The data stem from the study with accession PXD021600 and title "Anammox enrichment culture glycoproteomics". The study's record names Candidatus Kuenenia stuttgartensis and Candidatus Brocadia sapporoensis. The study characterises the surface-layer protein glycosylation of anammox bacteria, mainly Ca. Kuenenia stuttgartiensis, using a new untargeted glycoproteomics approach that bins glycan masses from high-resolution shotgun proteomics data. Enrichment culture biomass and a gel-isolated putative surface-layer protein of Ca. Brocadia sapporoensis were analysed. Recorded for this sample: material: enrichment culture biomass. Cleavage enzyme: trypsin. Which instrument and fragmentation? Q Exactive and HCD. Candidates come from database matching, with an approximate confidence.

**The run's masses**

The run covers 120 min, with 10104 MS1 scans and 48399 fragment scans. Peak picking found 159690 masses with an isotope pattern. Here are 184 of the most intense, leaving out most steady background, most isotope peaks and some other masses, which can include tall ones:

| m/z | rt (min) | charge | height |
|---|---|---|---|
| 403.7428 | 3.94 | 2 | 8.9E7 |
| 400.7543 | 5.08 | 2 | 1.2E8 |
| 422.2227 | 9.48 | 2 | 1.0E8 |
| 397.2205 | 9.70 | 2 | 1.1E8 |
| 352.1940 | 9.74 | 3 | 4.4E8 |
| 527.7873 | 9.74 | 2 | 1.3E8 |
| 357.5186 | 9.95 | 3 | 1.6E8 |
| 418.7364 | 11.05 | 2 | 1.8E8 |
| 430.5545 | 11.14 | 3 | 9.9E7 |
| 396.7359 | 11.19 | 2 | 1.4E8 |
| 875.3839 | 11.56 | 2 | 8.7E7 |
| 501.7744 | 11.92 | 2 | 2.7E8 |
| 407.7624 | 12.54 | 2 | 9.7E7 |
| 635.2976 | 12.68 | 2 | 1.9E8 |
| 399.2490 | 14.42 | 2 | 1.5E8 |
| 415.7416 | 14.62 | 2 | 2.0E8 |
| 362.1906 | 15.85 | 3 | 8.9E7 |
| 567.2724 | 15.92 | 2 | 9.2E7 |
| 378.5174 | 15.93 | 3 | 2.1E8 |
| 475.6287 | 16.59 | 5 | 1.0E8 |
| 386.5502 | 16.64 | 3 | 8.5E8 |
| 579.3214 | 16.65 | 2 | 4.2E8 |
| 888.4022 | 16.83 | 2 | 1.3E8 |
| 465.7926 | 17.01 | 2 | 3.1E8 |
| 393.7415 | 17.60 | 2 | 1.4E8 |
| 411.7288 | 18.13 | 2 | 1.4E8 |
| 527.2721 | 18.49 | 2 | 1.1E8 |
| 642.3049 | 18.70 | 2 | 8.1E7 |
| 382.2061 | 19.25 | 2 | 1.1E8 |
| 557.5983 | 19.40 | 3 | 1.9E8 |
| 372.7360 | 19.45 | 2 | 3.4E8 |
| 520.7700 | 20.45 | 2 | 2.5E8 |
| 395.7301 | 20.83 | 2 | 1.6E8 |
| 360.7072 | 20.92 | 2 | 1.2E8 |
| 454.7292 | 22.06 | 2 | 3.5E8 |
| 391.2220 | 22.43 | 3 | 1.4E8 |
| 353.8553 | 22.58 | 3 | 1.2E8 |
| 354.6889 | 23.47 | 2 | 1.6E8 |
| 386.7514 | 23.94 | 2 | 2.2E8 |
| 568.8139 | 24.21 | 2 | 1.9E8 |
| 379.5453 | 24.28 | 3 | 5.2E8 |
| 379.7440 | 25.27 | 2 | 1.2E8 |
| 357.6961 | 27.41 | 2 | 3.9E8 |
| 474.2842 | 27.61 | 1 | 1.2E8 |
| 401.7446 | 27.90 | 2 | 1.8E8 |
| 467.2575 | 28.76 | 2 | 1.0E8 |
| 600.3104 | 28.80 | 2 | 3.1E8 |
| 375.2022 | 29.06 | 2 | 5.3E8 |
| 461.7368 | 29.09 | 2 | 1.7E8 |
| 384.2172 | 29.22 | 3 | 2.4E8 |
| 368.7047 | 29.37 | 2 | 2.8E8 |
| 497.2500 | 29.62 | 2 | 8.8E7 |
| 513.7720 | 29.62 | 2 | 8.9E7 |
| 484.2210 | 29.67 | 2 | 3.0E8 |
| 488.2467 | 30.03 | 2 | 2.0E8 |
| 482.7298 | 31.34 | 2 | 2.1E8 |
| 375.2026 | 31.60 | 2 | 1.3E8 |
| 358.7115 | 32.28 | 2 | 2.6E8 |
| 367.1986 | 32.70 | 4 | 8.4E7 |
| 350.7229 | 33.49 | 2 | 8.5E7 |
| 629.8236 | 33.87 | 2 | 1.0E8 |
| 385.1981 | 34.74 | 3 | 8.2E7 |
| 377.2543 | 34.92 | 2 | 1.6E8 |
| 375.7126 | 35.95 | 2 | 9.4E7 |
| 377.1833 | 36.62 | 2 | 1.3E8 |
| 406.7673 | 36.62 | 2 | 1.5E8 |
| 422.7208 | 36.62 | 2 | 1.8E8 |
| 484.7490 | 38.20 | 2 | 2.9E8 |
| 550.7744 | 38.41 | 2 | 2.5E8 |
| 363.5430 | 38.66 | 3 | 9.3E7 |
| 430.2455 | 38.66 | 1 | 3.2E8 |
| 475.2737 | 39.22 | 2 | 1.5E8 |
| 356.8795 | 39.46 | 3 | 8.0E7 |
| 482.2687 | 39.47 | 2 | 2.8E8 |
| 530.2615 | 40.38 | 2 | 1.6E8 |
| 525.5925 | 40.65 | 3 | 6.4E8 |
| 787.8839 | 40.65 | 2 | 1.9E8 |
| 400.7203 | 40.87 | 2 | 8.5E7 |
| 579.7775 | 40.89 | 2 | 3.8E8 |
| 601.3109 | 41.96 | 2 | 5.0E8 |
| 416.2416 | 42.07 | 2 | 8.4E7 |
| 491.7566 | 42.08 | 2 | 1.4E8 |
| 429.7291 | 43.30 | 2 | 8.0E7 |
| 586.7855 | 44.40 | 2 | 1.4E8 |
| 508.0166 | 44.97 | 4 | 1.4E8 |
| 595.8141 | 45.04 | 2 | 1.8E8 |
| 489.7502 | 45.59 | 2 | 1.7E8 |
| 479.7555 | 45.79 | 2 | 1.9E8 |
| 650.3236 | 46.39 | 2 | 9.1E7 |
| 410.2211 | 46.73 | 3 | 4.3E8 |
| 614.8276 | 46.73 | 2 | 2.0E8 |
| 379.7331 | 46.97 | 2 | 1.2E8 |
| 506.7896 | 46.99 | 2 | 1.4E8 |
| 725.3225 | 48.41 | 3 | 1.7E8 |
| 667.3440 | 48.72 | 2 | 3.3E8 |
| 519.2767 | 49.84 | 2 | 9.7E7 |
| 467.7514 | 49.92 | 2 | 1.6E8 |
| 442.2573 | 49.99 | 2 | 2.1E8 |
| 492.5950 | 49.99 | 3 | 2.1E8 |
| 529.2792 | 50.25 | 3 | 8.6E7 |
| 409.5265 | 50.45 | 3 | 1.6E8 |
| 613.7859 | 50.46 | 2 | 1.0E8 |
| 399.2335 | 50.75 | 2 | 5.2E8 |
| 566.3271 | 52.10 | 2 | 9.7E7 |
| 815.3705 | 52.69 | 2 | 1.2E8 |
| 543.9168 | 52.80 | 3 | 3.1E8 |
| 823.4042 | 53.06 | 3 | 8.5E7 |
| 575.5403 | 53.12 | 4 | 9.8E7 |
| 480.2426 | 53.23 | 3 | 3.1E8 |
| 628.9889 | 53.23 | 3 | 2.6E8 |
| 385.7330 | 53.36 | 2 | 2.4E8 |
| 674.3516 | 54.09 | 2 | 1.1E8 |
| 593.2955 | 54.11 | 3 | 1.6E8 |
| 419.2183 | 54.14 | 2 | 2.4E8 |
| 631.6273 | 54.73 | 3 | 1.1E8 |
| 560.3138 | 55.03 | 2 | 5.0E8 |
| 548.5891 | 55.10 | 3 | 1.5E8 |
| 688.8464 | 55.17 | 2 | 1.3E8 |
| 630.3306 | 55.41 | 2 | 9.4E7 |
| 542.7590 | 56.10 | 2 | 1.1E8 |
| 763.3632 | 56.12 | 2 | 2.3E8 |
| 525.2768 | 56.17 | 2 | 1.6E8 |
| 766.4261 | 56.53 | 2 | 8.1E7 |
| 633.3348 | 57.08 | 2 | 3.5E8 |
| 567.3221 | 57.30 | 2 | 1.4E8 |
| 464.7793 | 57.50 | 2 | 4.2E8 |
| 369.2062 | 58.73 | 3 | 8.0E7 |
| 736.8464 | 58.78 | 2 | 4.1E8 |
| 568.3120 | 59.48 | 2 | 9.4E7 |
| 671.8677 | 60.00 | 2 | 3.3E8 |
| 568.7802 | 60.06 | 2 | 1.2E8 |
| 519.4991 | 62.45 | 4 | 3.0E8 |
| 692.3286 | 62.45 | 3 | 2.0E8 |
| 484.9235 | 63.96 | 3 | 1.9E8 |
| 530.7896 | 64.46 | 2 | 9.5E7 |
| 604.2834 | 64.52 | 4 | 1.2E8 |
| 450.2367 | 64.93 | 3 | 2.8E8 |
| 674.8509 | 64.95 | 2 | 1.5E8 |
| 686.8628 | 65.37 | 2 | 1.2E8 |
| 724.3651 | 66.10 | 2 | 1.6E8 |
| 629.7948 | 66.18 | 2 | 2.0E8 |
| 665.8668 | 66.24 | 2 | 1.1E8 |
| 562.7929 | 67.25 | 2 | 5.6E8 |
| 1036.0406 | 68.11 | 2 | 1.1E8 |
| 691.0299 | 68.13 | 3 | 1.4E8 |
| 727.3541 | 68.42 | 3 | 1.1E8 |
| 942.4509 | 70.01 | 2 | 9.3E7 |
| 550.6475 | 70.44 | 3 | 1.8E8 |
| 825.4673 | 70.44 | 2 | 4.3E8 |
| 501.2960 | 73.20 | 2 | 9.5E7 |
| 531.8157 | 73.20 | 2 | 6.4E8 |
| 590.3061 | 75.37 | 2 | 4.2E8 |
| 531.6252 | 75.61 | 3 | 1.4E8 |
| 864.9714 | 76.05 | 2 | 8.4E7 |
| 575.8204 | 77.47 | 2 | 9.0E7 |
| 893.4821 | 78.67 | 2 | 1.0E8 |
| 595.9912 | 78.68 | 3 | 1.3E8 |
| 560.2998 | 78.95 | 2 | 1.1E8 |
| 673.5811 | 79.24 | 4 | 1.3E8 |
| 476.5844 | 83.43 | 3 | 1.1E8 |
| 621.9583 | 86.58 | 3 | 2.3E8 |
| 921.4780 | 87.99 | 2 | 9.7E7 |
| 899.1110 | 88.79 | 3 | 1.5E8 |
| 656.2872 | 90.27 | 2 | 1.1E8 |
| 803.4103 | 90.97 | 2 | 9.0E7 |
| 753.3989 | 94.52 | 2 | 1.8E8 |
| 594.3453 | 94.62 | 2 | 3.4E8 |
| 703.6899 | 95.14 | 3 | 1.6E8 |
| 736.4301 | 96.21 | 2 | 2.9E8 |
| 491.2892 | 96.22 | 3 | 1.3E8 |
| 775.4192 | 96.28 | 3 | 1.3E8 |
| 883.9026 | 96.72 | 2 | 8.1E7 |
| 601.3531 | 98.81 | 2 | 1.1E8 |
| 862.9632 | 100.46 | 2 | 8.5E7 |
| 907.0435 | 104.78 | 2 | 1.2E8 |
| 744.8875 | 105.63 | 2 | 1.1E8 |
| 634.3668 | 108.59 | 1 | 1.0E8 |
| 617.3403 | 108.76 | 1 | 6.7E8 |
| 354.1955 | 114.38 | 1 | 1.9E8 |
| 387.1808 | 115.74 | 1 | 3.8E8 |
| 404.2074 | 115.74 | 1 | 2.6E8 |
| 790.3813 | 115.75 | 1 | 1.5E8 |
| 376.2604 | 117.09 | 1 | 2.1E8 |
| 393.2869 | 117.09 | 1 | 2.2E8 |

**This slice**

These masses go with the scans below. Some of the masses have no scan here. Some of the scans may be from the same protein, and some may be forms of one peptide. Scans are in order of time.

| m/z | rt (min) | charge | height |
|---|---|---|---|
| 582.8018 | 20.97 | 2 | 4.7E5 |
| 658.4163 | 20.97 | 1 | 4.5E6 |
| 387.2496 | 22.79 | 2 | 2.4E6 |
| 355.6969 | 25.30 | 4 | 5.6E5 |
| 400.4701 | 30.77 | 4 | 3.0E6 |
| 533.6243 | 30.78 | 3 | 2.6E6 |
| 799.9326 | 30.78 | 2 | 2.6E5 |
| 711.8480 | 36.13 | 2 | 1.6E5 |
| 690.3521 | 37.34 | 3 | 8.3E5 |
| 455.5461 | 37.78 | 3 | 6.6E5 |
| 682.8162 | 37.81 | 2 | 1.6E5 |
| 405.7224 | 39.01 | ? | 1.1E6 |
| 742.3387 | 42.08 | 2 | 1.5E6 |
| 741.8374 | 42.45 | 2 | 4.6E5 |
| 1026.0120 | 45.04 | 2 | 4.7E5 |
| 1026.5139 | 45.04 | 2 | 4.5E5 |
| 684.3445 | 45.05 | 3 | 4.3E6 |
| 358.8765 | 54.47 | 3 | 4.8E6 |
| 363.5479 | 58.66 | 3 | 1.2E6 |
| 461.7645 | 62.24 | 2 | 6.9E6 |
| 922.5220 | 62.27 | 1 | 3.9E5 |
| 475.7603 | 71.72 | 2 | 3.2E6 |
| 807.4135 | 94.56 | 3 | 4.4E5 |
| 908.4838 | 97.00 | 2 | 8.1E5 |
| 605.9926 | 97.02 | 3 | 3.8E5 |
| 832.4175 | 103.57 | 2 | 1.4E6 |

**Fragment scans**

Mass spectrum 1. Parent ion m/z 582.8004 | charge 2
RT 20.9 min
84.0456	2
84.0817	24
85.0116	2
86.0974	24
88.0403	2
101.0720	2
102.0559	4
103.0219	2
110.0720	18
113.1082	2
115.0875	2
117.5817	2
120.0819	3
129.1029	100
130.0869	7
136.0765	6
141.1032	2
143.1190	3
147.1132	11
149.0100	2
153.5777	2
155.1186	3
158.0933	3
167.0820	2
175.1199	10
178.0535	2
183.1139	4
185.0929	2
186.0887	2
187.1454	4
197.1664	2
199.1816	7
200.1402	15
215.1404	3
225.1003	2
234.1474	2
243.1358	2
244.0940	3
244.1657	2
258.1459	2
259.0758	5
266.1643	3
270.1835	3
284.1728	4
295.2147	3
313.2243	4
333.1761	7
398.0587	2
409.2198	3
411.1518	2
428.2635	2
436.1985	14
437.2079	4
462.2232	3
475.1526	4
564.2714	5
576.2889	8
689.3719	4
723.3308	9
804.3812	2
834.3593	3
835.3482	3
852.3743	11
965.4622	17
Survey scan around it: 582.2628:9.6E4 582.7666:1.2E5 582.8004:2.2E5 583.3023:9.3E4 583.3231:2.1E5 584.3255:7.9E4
Assignments: imm E-H2O (84.0456); imm K-NH3 (84.0817); imm L/I (86.0974); imm E (102.0559); imm F (120.0819); y1-H2O (129.1029); y1-NH3 (130.0869); y1 (147.1132); b2-NH3 (183.1139); b2 (200.1402); y2-H2O (258.1459); b3-H2O (295.2147); b3 (313.2243); y3 (333.1761); y4 (462.2232); y6 (723.3308); y7-H2O (834.3593); y7-NH3 (835.3482); y7 (852.3743); y8 (965.4622)
Proposed peptide: AKIEFNEGEK [99%]

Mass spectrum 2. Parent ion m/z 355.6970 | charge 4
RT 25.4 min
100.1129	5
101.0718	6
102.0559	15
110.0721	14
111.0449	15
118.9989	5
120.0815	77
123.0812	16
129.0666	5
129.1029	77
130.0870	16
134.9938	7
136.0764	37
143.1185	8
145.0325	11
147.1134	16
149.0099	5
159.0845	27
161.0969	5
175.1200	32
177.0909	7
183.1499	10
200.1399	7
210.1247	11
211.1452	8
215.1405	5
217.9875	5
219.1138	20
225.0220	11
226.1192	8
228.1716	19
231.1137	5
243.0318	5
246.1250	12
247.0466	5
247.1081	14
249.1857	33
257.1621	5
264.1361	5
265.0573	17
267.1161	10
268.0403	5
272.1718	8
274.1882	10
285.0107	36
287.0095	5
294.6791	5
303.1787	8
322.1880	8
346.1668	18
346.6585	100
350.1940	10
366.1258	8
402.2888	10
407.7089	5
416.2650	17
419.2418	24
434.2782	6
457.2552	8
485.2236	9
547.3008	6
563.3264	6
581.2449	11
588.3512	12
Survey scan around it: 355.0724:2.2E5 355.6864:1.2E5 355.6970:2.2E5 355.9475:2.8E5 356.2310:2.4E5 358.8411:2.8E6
Relative to scan 1, this peptide measures about 255.17 Da heavier. Shared peaks include scan 1's b2. Moved by the same mass: scan 1's y1 to 402.2888 (y3 here), y3 to 588.3512 (y5 here).
Assignments: imm E (102.0559); imm F (120.0815); y1 (175.1200); b2 (200.1399); y2-NH3 (257.1621); y2 (274.1882); y5^2 (294.6791); y6-H2O^2 (350.1940); y3 (402.2888); b7-H2O^2 (407.7089); y5 (588.3512)
Proposed peptide: AKIEFNEGEKVR [90%]

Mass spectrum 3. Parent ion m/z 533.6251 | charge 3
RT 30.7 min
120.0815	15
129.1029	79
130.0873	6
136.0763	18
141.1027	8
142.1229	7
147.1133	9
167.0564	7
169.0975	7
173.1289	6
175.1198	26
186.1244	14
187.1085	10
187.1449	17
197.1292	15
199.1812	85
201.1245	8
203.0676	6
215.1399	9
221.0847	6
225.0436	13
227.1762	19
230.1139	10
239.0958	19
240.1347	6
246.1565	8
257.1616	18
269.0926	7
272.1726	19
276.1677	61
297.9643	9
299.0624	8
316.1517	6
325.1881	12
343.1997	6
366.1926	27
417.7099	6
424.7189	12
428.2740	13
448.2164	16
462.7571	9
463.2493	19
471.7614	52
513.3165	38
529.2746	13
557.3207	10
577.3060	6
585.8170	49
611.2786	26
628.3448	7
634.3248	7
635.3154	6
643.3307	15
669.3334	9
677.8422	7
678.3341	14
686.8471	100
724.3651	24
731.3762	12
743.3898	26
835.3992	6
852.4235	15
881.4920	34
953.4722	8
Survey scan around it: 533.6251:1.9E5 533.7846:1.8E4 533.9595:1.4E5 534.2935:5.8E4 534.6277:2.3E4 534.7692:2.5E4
Assignments: internal-LS-CO (173.1289); y1 (175.1198); a2 (199.1812); internal-LS (201.1245); internal-SD (203.0676); b2 (227.1762); internal-QK (257.1616); y2 (272.1726); internal-LSD (316.1517); y3 (428.2740); y7-H2O^2 (462.7571); y7-NH3^2 (463.2493); y7^2 (471.7614); y8^2 (529.2746); y4 (557.3207); y9-NH3^2 (577.3060); y9^2 (585.8170); y10-H2O^2 (634.3248); y10^2 (643.3307); y5-NH3 (669.3334); y11-H2O^2 (677.8422); y11-NH3^2 (678.3341); y11^2 (686.8471); y12^2 (743.3898)
Proposed peptide: LLSDLDQKEERPR [99%]

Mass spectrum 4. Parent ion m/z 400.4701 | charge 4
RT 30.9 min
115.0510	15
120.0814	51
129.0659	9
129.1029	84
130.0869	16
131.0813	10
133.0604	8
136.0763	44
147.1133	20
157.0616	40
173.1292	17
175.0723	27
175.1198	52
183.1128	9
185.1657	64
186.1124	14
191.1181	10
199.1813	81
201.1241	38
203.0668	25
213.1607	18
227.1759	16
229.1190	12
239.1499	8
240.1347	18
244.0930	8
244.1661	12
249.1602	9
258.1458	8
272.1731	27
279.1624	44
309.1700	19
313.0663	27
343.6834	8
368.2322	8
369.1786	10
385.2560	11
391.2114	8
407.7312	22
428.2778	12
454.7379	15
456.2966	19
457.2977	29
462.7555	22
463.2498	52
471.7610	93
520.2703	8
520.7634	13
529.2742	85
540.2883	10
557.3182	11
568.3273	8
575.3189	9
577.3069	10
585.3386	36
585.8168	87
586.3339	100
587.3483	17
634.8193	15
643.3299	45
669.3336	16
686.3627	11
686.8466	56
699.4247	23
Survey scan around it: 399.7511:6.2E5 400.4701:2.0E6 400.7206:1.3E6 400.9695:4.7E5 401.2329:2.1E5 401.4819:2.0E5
The same neutral mass as scan 3, in a different charge state and at about the same time. The peaks in common include scan 3's y2, y3, y4, y7^2, y8^2, y9^2, y10^2 and y11^2.
Assignments: internal-LS-CO (173.1292); internal-SD-CO (175.0723); y1 (175.1198); internal-LS-H2O (183.1128); a2 (199.1813); internal-LS (201.1241); internal-SD (203.0668); b2 (227.1759); internal-DL (229.1190); internal-KE-H2O (240.1347); internal-DQ (244.0930); internal-KE (258.1458); y2 (272.1731); y4^2 (279.1624); y5^2 (343.6834); y6^2 (407.7312); y3 (428.2778); y7-H2O^2 (462.7555); y7-NH3^2 (463.2498); y7^2 (471.7610); y8-H2O^2 (520.2703); y8-NH3^2 (520.7634); y8^2 (529.2742); y4-NH3 (540.2883); y4 (557.3182); y9-NH3^2 (577.3069); y9^2 (585.8168); y10-NH3^2 (634.8193); y10^2 (643.3299); y5-NH3 (669.3336); y5 (686.3627); y11^2 (686.8466)
Proposed peptide: LLSDLDQKEERPR [99%]

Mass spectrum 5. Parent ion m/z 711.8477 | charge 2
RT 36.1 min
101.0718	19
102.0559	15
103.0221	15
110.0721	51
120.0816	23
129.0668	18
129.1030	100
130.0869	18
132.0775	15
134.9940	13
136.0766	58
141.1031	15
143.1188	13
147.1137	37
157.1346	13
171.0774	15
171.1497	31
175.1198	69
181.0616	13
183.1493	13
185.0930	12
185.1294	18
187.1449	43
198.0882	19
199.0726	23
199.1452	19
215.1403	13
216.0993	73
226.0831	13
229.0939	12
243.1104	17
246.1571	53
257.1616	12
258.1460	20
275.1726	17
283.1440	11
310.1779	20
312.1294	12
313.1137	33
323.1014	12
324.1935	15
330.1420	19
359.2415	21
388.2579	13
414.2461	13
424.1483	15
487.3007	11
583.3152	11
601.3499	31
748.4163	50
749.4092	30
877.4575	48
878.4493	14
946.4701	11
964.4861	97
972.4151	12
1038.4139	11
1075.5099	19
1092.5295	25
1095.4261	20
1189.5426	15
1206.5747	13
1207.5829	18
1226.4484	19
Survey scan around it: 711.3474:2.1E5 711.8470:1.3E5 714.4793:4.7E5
Assignments: imm Q (101.0718); imm E (102.0559); imm F (120.0816); internal-IA-CO (157.1346); y1 (175.1198); internal-IA (185.1294); b2-H2O (198.0882); b2-NH3 (199.0726); b2 (216.0993); internal-NN (229.0939); internal-NQ (243.1104); y2 (246.1571); b3-H2O (312.1294); b3-NH3 (313.1137); b3 (330.1420); y3 (359.2415); y4 (487.3007); y5 (601.3499); y6 (748.4163); y7 (877.4575); y8-H2O (946.4701); y8 (964.4861); y9-NH3 (1075.5099)
Proposed peptide: TNNQSEFNQIAR at M+1 [99%]

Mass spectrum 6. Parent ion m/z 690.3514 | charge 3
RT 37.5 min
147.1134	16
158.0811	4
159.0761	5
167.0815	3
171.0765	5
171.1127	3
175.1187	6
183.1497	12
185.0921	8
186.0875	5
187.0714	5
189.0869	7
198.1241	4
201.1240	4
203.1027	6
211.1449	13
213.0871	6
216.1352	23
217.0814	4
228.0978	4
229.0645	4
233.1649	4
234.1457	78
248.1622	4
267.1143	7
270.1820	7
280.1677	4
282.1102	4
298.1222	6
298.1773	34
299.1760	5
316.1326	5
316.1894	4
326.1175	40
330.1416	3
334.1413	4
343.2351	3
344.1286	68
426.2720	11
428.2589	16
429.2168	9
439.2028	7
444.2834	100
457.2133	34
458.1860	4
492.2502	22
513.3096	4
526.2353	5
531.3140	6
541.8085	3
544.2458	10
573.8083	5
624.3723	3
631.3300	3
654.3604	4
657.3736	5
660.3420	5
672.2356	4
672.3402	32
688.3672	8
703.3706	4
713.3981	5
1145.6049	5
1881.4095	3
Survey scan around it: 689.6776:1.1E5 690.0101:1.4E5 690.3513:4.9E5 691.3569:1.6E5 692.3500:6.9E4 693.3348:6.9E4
Assignments: y1 (147.1134); a2 (203.1027); b2-H2O (213.0871); y2 (248.1622); b5-H2O (458.1860); y4 (492.2502); y6-CH4SO (624.3723); y6 (688.3672); y13^2 (703.3706); y11 (1145.6049)
Proposed peptide: ETSGTGEFIGGQSKPVPM[Oxidation]TK at M+2 [75%] / anything else [25%]

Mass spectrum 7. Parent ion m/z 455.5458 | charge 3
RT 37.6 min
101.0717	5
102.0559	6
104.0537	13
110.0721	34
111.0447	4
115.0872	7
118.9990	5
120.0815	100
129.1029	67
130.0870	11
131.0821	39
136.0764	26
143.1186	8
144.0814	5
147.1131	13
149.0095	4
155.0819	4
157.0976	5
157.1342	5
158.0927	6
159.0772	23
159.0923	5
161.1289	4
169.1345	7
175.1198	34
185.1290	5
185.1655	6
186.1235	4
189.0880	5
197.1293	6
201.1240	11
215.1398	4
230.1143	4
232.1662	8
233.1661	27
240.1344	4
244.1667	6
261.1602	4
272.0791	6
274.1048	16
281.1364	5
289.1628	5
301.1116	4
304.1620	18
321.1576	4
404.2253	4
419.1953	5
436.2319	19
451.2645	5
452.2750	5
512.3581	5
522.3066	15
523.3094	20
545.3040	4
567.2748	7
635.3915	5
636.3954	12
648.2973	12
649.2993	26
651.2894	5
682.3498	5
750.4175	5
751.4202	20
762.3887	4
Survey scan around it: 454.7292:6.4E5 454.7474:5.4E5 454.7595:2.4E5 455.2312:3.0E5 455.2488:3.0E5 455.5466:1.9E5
Assignments: imm E (102.0559); imm M (104.0537); imm H (110.0721); a2 (115.0872); imm F (120.0815); y1-NH3 (158.0927); y1 (175.1198); y2 (289.1628); y3 (436.2319); y4 (567.2748); b7 (651.2894)
Proposed peptide: AAEHAGNFMFNR [90%]
Probably mixed in: SADIALYR (2+, m/z 454.75): b2 (159.0772); b3 (274.1048); y4 (522.3066); y5 (635.3915); y6 (750.4175)

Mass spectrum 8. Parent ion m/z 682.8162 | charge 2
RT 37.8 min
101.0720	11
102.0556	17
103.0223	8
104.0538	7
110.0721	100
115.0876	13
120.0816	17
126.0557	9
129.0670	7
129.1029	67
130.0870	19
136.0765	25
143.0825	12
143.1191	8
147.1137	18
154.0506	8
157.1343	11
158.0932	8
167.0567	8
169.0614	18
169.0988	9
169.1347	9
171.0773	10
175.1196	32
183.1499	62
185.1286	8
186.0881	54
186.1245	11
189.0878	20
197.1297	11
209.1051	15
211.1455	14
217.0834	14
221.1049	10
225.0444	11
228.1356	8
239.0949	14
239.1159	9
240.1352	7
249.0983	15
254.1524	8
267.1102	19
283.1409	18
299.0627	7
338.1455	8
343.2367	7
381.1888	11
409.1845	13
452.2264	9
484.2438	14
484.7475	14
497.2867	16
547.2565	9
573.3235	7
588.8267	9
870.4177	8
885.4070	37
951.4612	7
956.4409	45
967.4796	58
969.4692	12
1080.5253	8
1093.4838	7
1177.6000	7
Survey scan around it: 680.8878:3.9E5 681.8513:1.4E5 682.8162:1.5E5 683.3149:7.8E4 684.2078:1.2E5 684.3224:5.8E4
Assignments: imm E (102.0556); imm M (104.0538); imm H (110.0721); a2 (115.0876); imm F (120.0816); b2 (143.0825); y1-NH3 (158.0932); y1 (175.1196); internal-AEH (338.1455); a4 (381.1888); b4 (409.1845); y9^2 (547.2565); y7 (885.4070); y8 (956.4409)
Proposed peptide: AAEHAGNFMFNR [90%]

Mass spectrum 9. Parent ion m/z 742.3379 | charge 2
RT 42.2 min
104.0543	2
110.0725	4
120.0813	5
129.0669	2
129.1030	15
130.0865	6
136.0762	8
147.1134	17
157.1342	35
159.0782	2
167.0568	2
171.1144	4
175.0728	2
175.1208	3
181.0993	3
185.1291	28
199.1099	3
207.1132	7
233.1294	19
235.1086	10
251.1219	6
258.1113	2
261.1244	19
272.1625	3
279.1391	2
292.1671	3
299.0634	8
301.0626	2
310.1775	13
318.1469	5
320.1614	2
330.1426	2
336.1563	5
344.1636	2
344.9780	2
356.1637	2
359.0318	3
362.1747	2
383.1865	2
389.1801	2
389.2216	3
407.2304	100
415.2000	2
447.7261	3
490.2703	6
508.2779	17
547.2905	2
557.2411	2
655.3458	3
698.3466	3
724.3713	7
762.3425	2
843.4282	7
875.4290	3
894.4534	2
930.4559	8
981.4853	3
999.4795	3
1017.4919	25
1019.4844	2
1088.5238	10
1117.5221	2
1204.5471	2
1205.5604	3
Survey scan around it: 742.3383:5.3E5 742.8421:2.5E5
Assignments: imm M (104.0543); imm F (120.0813); y1 (175.1208); a2 (251.1219); y6 (762.3425); y7 (875.4290); y10 (1117.5221); y11 (1204.5471); y11 iso1 (1205.5604)
Proposed peptide: MFSGNAINETENR at M+1 [45%] / anything else [55%]

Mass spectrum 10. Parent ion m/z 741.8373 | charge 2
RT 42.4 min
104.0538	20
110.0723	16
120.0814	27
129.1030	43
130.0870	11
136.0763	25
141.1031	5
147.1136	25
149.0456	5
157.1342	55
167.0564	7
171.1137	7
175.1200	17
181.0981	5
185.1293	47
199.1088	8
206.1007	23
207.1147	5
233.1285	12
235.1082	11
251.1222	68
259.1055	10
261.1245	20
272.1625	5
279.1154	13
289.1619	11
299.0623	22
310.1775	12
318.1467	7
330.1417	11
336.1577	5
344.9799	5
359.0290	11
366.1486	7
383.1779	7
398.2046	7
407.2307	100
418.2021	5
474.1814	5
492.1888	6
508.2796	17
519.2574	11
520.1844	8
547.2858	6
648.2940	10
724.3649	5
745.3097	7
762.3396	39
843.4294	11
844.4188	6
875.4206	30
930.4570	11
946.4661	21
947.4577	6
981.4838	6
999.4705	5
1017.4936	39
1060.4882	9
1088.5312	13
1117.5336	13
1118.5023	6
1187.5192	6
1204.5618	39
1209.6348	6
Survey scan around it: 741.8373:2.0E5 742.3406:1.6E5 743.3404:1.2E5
Assignments: imm M (104.0538); imm F (120.0814); y1 (175.1200); a2 (251.1222); internal-SGN (259.1055); b2 (279.1154); y2 (289.1619); internal-SGNA (330.1417); b3 (366.1486); y3 (418.2021); internal-NETE (474.1814); y4 (519.2574); b5-NH3 (520.1844); y5 (648.2940); y6-NH3 (745.3097); y6 (762.3396); y7 (875.4206); y8 (946.4661); y9 (1060.4882); y10 (1117.5336); y11-NH3 (1187.5192); y11 (1204.5618)
Proposed peptide: MFSGNAINETENR [99%]

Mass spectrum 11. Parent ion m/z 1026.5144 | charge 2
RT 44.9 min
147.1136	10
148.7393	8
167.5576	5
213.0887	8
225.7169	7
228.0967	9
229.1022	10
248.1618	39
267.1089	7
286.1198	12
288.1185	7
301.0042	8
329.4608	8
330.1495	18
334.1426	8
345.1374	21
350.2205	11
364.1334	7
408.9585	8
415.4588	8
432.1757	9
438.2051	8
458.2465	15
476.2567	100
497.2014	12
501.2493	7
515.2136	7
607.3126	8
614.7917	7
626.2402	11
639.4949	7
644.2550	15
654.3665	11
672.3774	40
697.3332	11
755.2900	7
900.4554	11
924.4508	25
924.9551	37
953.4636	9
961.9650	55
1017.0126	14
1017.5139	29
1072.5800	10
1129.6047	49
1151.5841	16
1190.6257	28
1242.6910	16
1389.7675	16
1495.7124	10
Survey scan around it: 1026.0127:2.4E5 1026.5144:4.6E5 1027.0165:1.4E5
Assignments: y1 (147.1136); b2-H2O (213.0887); internal-PM (229.1022); y2 (248.1618); internal-TGE (288.1185); internal-PMT (330.1495); internal-GEF (334.1426); y4-H2O (458.2465); y4 (476.2567); b6-H2O (515.2136); b7-H2O (644.2550); y6-H2O (654.3665); y6 (672.3774); precursor-H2O^2 (1017.0126); precursor-H2O^2 iso1 (1017.5139); y10 (1072.5800); y11 (1129.6047); y12 (1242.6910); y13 (1389.7675)
Proposed peptide: ETSGTGEFIGGQSKPVPMTK at M+1 [90%]

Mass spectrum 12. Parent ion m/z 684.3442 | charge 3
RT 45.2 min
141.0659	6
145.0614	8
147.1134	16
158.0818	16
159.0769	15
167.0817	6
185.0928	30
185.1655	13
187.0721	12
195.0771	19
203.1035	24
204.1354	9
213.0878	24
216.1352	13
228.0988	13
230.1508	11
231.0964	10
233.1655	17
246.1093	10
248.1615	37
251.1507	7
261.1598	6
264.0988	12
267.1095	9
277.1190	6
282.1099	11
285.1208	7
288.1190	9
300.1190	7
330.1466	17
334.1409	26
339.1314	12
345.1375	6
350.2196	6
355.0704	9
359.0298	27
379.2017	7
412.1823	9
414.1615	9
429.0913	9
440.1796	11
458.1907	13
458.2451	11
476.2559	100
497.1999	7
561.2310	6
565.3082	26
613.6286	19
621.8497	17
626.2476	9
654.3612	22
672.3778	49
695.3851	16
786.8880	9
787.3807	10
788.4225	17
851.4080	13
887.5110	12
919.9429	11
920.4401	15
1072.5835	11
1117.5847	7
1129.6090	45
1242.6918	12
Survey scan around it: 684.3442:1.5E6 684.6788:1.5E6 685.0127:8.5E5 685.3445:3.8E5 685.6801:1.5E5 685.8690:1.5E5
Assignments: internal-GT-H2O (141.0659); internal-SG (145.0614); y1 (147.1134); internal-GT (159.0769); internal-GE (187.0721); a2 (203.1035); b2-H2O (213.0878); internal-SK (216.1352); internal-TSG-H2O (228.0988); y2-H2O (230.1508); b2 (231.0964); internal-FI-CO (233.1655); internal-TSG (246.1093); y2 (248.1615); internal-FI (261.1598); internal-EF (277.1190); internal-TGE (288.1190); b3-H2O (300.1190); internal-GEF (334.1409); y3 (379.2017); b5-H2O (458.1907); y4-H2O (458.2451); y4 (476.2559); y11^2 (565.3082); y12^2 (621.8497); y6-H2O (654.3612); y6 (672.3778); y13^2 (695.3851); y15^2 (788.4225); y8 (887.5110); y10 (1072.5835); y11 (1129.6090); y12 (1242.6918)
Proposed peptide: ETSGTGEFIGGQSKPVPMTK [99%]

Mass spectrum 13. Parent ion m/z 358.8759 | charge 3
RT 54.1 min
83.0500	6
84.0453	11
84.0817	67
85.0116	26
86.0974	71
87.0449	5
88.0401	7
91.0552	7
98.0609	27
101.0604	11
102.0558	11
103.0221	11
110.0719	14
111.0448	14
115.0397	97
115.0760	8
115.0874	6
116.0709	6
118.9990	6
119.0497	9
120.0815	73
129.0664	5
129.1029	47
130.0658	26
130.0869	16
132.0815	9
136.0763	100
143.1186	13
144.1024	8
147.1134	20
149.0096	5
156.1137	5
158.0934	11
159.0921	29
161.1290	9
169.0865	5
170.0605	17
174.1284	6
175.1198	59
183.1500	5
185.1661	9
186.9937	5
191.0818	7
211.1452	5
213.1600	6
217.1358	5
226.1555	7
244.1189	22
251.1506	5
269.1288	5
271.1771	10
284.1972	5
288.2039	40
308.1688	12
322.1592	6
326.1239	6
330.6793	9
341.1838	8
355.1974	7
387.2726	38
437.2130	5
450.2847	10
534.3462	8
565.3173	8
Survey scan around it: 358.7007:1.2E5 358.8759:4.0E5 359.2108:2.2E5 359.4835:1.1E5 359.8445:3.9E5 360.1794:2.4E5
Assignments: imm E-H2O (84.0453); imm K-NH3 (84.0817); imm L/I (86.0974); imm E (102.0558); imm F (120.0815); y1-NH3 (158.0934); imm W (159.0921); y1 (175.1198); b2 (226.1555); y2-NH3 (271.1771); y2 (288.2039); b3 (355.1974); y3 (387.2726); y4 (534.3462)
Proposed peptide: PKEWFVLR [99%]

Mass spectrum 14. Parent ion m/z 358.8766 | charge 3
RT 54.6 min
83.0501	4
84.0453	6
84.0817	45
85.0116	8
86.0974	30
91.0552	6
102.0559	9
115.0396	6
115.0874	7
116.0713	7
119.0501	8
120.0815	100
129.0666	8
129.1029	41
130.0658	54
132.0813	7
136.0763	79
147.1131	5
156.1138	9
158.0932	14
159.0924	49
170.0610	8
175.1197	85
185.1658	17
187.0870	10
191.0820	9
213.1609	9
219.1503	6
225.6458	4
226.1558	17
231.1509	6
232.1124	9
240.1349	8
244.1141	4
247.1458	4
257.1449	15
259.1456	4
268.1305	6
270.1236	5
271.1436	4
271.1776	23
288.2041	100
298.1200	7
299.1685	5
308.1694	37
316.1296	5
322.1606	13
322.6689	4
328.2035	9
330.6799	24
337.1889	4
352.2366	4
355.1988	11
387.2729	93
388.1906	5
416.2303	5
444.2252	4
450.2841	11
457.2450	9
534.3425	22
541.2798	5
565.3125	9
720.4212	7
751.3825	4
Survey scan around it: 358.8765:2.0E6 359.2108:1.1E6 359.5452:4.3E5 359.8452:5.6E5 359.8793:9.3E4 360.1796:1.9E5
Same precursor as scan 13 and at about the same time. The peaks in common include scan 13's b2, b3, y1, y2, y3 and y4.
Assignments: imm E-H2O (84.0453); imm K-NH3 (84.0817); imm L/I (86.0974); imm E (102.0559); imm F (120.0815); y1-NH3 (158.0932); imm W (159.0924); y1 (175.1197); internal-VL-CO (185.1658); internal-VL (213.1609); internal-FV-CO (219.1503); b2 (226.1558); internal-FV (247.1458); b4^2 (271.1436); y2-NH3 (271.1776); y2 (288.2041); internal-EW-H2O (298.1200); internal-EW (316.1296); b3-H2O (337.1889); b3 (355.1988); y3 (387.2729); y6-H2O^2 (416.2303); internal-KEW (444.2252); y4 (534.3425); b4 (541.2798); y5 (720.4212)
Proposed peptide: PKEWFVLR [99%]

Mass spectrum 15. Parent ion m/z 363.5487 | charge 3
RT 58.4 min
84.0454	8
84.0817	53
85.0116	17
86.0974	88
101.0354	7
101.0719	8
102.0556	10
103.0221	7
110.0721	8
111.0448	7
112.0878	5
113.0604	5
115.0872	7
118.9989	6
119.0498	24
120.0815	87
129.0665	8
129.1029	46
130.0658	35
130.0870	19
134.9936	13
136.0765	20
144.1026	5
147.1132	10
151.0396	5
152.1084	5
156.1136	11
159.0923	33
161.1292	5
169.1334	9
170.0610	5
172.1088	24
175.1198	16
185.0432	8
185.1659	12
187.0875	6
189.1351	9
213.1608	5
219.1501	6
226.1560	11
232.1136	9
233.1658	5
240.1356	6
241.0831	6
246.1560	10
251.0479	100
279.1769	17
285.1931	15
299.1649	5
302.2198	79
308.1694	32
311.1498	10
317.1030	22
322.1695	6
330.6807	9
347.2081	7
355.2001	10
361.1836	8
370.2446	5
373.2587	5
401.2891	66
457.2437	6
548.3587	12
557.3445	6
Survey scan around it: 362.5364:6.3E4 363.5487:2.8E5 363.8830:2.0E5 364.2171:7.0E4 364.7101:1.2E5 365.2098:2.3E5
Compared with scan 14, this peptide measures about 14.02 Da heavier. Shared peaks include scan 14's b2 and b3. Shifted by that mass: that scan's y1 to 189.1351, y2 to 302.2198, y3 to 401.2891, y4 to 548.3587.
Assignments: imm E-H2O (84.0454); imm K-NH3 (84.0817); imm L/I (86.0974); imm E (102.0556); imm F (120.0815); imm W (159.0923); y1-NH3 (172.1088); y1 (189.1351); b2 (226.1560); y2-NH3 (285.1931); y2 (302.2198); b3 (355.2001); y3 (401.2891); y4 (548.3587)
Proposed peptide: PKEWFVLR[Methyl] [90%]

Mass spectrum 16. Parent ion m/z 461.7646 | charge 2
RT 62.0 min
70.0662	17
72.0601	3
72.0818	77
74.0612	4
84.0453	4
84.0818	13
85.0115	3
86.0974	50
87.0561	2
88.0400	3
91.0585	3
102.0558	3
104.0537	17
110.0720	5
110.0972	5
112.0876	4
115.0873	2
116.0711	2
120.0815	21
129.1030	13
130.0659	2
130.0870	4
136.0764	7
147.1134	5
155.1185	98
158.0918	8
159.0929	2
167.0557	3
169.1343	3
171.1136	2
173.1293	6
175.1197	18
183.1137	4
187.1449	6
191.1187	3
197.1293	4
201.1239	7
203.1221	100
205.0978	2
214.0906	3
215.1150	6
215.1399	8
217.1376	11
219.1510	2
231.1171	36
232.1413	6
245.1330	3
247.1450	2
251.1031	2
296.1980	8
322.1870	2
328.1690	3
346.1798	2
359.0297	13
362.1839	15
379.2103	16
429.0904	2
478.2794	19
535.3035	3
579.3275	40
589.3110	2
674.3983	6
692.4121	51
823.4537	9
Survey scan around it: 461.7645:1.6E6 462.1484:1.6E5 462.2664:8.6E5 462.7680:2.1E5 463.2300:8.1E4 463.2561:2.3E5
Assignments: imm V (72.0818); imm T (74.0612); imm L/I (86.0974); imm M (104.0537); imm R-NH3 (112.0876); imm F (120.0815); y1-NH3 (158.0918); y1-NH3 iso1 (159.0929); internal-TV-CO (173.1293); y1 (175.1197); internal-TV-H2O (183.1137); internal-LT-CO (187.1449); internal-LT-H2O (197.1293); internal-TV (201.1239); a2 (203.1221); internal-FG (205.0978); y2-NH3 (215.1150); internal-LT (215.1399); internal-ML-CO (217.1376); internal-VF-CO (219.1510); b2 (231.1171); y2 (232.1413); internal-ML (245.1330); internal-VF (247.1450); internal-MLT-H2O (328.1690); internal-MLT (346.1798); y3-NH3 (362.1839); y3 (379.2103); y4 (478.2794); y5 (579.3275); y6-H2O (674.3983); y6 (692.4121); y7 (823.4537)
Proposed peptide: VMLTVFGR [99%]

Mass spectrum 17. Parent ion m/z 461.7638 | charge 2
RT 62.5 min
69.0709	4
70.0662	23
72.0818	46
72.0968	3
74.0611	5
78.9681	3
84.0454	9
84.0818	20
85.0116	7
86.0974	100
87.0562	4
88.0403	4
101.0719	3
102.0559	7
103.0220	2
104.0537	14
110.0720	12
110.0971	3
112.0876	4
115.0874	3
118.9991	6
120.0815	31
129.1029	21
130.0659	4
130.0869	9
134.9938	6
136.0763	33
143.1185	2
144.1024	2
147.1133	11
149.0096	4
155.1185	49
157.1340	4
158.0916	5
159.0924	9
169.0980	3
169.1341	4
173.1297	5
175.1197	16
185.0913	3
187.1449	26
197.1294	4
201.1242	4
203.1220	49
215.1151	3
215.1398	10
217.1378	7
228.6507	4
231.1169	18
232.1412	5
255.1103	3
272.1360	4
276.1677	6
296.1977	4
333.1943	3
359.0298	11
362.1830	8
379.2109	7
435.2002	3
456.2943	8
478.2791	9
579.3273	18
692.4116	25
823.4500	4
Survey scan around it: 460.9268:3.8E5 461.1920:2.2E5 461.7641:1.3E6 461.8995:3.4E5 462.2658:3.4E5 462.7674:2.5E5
Same precursor as scan 16 and at about the same time. The peaks in common include that scan's b2, y1, y2, y3, y4, y5, y6 and y7.
Assignments: imm V (72.0818); imm T (74.0611); imm L/I (86.0974); imm M (104.0537); imm R-NH3 (112.0876); imm F (120.0815); y1-NH3 (158.0916); internal-TV-CO (173.1297); y1 (175.1197); internal-LT-CO (187.1449); internal-LT-H2O (197.1294); internal-TV (201.1242); a2 (203.1220); y2-NH3 (215.1151); internal-LT (215.1398); b2 (231.1169); y2 (232.1412); y3-NH3 (362.1830); y3 (379.2109); y4 (478.2791); y5 (579.3273); y6 (692.4116); y7 (823.4500)
Proposed peptide: VMLTVFGR [99%]

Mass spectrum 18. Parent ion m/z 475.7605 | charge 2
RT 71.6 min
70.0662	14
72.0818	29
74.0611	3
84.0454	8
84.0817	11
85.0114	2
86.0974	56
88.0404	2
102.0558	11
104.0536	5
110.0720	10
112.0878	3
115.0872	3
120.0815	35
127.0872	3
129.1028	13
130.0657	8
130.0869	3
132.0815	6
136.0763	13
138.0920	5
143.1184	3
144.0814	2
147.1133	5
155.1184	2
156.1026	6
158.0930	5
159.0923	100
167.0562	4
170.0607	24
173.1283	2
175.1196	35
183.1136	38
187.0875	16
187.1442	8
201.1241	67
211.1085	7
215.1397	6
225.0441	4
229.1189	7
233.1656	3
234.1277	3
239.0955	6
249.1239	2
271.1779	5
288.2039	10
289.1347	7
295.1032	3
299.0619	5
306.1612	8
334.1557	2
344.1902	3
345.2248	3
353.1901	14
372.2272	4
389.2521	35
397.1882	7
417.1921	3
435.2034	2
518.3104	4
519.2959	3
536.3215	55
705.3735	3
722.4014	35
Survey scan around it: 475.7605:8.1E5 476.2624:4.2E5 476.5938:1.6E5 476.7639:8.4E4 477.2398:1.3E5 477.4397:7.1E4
Assignments: imm V (72.0818); imm T (74.0611); imm E-H2O (84.0454); imm L/I (86.0974); a1 (102.0558); imm R-NH3 (112.0878); imm F (120.0815); y1-NH3 (158.0930); imm W (159.0923); y1 (175.1196); internal-TI-CO (187.1442); a2 (201.1241); b2-H2O (211.1085); internal-TI (215.1397); b2 (229.1189); internal-FT (249.1239); y2-NH3 (271.1779); y2 (288.2039); internal-WF-CO (306.1612); internal-WF (334.1557); y5-NH3^2 (353.1901); y3-NH3 (372.2272); y3 (389.2521); b3-H2O (397.1882); internal-WFT-H2O (417.1921); internal-WFT (435.2034); y4-H2O (518.3104); y4-NH3 (519.2959); y4 (536.3215); y5-NH3 (705.3735); y5 (722.4014)
Proposed peptide: EVWFTIR [95%]

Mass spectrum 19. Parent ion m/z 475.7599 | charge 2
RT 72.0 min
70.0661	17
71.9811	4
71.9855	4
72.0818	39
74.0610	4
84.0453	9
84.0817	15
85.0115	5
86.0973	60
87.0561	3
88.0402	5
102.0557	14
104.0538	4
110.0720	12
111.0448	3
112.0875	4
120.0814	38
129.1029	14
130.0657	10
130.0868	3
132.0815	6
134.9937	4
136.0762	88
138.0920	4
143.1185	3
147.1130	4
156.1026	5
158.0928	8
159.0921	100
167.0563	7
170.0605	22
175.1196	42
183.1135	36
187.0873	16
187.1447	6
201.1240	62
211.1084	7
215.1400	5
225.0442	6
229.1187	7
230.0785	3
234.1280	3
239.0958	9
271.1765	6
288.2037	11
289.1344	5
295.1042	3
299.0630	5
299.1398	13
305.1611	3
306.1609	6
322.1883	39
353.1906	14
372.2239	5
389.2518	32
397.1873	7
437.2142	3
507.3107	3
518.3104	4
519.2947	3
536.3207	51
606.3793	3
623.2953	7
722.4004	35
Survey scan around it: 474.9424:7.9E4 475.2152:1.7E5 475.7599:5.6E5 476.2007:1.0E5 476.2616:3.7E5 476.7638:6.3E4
Same precursor as scan 18 and at about the same time. The peaks in common include that scan's b2, y1, y2, y3, y4 and y5.
Assignments: imm V (72.0818); imm T (74.0610); imm E-H2O (84.0453); imm L/I (86.0973); a1 (102.0557); imm R-NH3 (112.0875); imm F (120.0814); y1-NH3 (158.0928); imm W (159.0921); y1 (175.1196); internal-TI-CO (187.1447); a2 (201.1240); b2-H2O (211.1084); internal-TI (215.1400); b2 (229.1187); y2-NH3 (271.1765); y2 (288.2037); y5-NH3^2 (353.1906); y3-NH3 (372.2239); y3 (389.2518); b3-H2O (397.1873); y4-H2O (518.3104); y4-NH3 (519.2947); y4 (536.3207); y5 (722.4004)
Proposed peptide: EVWFTIR [95%]

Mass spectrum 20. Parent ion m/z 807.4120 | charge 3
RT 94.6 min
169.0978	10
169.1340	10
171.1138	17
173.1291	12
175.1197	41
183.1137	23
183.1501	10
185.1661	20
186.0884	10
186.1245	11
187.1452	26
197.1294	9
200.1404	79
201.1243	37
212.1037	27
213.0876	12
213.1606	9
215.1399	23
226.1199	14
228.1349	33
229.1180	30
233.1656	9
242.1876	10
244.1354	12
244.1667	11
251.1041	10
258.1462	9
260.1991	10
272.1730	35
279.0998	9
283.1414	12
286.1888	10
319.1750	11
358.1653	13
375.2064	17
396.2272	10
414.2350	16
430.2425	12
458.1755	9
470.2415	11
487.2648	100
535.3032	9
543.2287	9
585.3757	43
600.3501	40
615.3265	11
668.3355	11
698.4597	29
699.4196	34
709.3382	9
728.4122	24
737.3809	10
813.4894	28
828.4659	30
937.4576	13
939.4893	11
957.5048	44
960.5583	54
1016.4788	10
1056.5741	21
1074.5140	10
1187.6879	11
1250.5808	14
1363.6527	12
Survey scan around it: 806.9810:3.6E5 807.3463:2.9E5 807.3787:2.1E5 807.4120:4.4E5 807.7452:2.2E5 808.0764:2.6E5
Assignments: y1 (175.1197); b2 (242.1876); y5^2 (244.1354); y3 (319.1750); internal-VEE (358.1653); y5-NH3 (470.2415); y5 (487.2648); y6 (600.3501); y7 (699.4196); y8 (828.4659); y9-H2O (939.4893); y9 (957.5048); y10 (1056.5741); b11 (1250.5808); b12 (1363.6527)
Proposed peptide: IKEGPFENYDGIVEEVLPASGR at M+1 [90%]

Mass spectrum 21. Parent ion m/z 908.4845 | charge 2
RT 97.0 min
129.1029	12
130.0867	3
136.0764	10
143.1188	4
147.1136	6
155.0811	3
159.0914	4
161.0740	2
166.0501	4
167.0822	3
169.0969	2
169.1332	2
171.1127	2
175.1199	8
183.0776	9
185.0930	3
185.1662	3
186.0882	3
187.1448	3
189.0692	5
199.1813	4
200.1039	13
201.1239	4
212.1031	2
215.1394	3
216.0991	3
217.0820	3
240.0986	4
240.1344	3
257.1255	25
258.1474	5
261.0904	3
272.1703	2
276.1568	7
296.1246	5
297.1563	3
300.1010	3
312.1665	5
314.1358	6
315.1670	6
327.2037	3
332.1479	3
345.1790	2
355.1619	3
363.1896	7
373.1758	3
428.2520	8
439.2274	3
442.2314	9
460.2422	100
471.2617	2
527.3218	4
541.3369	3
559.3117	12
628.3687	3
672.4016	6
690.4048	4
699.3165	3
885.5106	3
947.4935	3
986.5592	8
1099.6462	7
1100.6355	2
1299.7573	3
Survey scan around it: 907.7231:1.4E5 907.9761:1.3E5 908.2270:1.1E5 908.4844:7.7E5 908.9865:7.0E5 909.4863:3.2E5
Assignments: y1-H2O (129.1029); y1-NH3 (130.0867); y1 (147.1136); internal-GM-CO (161.0740); internal-PS-H2O (167.0822); b2-NH3 (183.0776); internal-PS (185.0930); internal-QG (186.0882); internal-IT-CO (187.1448); internal-GM (189.0692); b2 (200.1039); internal-SL (201.1239); internal-IT (215.1394); internal-TN (216.0991); internal-ES (217.0820); b3-NH3 (240.0986); b3 (257.1255); y2-H2O (258.1474); internal-ME (261.0904); y2 (276.1568); internal-PSE-H2O (296.1246); internal-TNV-H2O (297.1563); internal-PSE (314.1358); internal-TNV (315.1670); internal-NVL (327.2037); y3-H2O (345.1790); y3 (363.1896); internal-ITNV (428.2520); y4-H2O (442.2314); y4 (460.2422); y5 (559.3117); y6 (672.4016); b7-H2O (699.3165); y8 (885.5106); y9 (986.5592); y10 (1099.6462); y12 (1299.7573)
Proposed peptide: AQGMESLITNVLVPSEK [99%]

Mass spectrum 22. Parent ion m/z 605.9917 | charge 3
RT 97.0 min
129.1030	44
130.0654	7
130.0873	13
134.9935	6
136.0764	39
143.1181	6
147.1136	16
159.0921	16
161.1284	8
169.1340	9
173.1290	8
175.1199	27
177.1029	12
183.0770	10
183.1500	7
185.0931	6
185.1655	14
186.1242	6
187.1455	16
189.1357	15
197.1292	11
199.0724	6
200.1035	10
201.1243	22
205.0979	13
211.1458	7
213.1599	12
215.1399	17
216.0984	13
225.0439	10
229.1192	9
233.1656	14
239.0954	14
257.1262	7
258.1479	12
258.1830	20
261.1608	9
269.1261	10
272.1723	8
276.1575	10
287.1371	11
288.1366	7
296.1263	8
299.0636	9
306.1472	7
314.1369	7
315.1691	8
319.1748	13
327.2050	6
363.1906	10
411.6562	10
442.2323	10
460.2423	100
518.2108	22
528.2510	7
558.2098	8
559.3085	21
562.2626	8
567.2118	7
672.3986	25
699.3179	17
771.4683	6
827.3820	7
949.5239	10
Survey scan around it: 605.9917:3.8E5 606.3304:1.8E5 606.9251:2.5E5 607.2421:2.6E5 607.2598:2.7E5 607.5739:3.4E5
The same neutral mass as scan 21, at another charge and at about the same time. The peaks in common include that scan's b2, b3, y1, y2, y3, y4, y5 and y6.
Assignments: y1-H2O (129.1030); y1-NH3 (130.0873); y1 (147.1136); b2-NH3 (183.0770); b2 (200.1035); b3 (257.1262); y2-H2O (258.1479); y2 (276.1575); internal-PSE-H2O (296.1263); internal-PSE (314.1369); internal-TNV (315.1691); internal-NVL (327.2050); y3 (363.1906); y4-H2O (442.2323); y4 (460.2423); y5 (559.3085); y6 (672.3986); b7-H2O (699.3179); y7 (771.4683)
Proposed peptide: AQGMESLITNVLVPSEK [99%]

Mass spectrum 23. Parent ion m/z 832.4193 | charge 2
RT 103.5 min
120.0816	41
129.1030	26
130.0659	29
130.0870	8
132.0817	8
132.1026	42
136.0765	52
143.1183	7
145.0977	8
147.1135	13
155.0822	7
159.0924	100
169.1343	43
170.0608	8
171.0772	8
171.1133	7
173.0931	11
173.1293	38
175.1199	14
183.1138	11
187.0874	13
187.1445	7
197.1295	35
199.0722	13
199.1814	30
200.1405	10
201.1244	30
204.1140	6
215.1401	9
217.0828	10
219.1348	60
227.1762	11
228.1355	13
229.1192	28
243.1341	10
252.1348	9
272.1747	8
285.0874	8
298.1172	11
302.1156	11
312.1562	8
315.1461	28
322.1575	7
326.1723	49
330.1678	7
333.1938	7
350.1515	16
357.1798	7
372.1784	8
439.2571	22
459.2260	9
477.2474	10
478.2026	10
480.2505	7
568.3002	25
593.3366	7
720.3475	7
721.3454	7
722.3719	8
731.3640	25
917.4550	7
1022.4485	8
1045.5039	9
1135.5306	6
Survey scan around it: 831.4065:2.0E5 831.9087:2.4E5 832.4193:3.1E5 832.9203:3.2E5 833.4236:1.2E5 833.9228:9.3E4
Assignments: y1 (132.1026); imm Y (136.0765); a2 (145.0977); b2-H2O (155.0822); imm W (159.0924); b2 (173.0931); y2-H2O (201.1244); y2 (219.1348); b3-H2O (252.1348); internal-PVE (326.1723); y3-H2O (330.1678); internal-QVE (357.1798); internal-ELE (372.1784); internal-PVEL (439.2571); b5-H2O (480.2505); internal-PVELE (568.3002); b6-H2O (593.3366); b7-H2O (722.3719); internal-PVELEY (731.3640)
Proposed peptide: ATPVELEYWQVESI [60%] / anything else [40%]

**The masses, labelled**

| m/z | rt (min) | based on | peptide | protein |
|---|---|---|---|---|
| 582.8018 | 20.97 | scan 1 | AKIEFNEGEK | nusG |
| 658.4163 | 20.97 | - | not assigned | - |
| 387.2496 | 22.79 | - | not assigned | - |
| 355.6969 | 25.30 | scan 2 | AKIEFNEGEKVR | nusG |
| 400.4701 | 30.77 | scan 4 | LLSDLDQKEERPR | nusG |
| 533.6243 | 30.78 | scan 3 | LLSDLDQKEERPR | nusG |
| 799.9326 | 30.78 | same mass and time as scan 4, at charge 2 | LLSDLDQKEERPR | nusG |
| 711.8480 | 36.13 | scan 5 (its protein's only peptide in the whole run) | TNNQSEFNQIAR at M+1 | Glycogen branching enzyme, GH-57-type, archaeal (Q1PXF9) (rests on one peptide) |
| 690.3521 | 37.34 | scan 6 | ETSGTGEFIGGQSKPVPM[Oxidation]TK at M+2 (uncertain) | nusG, if the peptide is right |
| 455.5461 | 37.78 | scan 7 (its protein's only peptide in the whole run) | AAEHAGNFMFNR | Glycogen branching enzyme, GH-57-type, archaeal (Q1PXF9) (rests on one peptide) |
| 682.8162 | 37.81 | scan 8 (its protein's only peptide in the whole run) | AAEHAGNFMFNR | Glycogen branching enzyme, GH-57-type, archaeal (Q1PXF9) (rests on one peptide) |
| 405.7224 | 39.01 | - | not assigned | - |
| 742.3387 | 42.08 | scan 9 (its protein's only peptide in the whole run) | MFSGNAINETENR at M+1 (only a guess) | gpi, if the peptide is right (rests on one peptide) |
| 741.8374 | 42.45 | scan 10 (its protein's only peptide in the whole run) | MFSGNAINETENR | gpi (rests on one peptide) |
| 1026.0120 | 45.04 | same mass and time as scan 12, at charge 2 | ETSGTGEFIGGQSKPVPMTK | nusG |
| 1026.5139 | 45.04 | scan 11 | ETSGTGEFIGGQSKPVPMTK at M+1 | nusG |
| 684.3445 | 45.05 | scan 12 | ETSGTGEFIGGQSKPVPMTK | nusG |
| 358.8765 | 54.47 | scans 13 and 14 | PKEWFVLR | nusG |
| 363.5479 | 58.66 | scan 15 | PKEWFVLR[Methyl] | nusG |
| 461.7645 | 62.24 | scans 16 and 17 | VMLTVFGR | nusG |
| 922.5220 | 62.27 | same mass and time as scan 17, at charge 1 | VMLTVFGR | nusG |
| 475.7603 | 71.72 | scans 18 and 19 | EVWFTIR | nusG |
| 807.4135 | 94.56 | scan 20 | IKEGPFENYDGIVEEVLPASGR at M+1 | nusG |
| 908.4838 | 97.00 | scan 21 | AQGMESLITNVLVPSEK | nusG |
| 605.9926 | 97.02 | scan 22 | AQGMESLITNVLVPSEK | nusG |
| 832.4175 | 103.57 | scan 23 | ATPVELEYWQVESI (uncertain) | nusG, if the peptide is right |

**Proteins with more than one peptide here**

- Scans 1, 2, 3, 4, 11, 12, 13, 14, 15, 16, 17, 18, 19, 20, 21 and 22: 9 peptides of Transcription termination/antitermination protein NusG (nusG, Q1Q133, Kuenenia stuttgartiensis). These scans cover residues 2-9, 28-44, 80-106, 112-158 and 161-168 of its 182 residues. Scans 6 and 23 may belong here too.
- Scans 5, 7 and 8: 2 peptides of Glycogen branching enzyme, GH-57-type, archaeal (KsCSTR_42140, Q1PXF9, Kuenenia stuttgartiensis). These scans cover residues 97-108 and 318-329 of its 528 residues.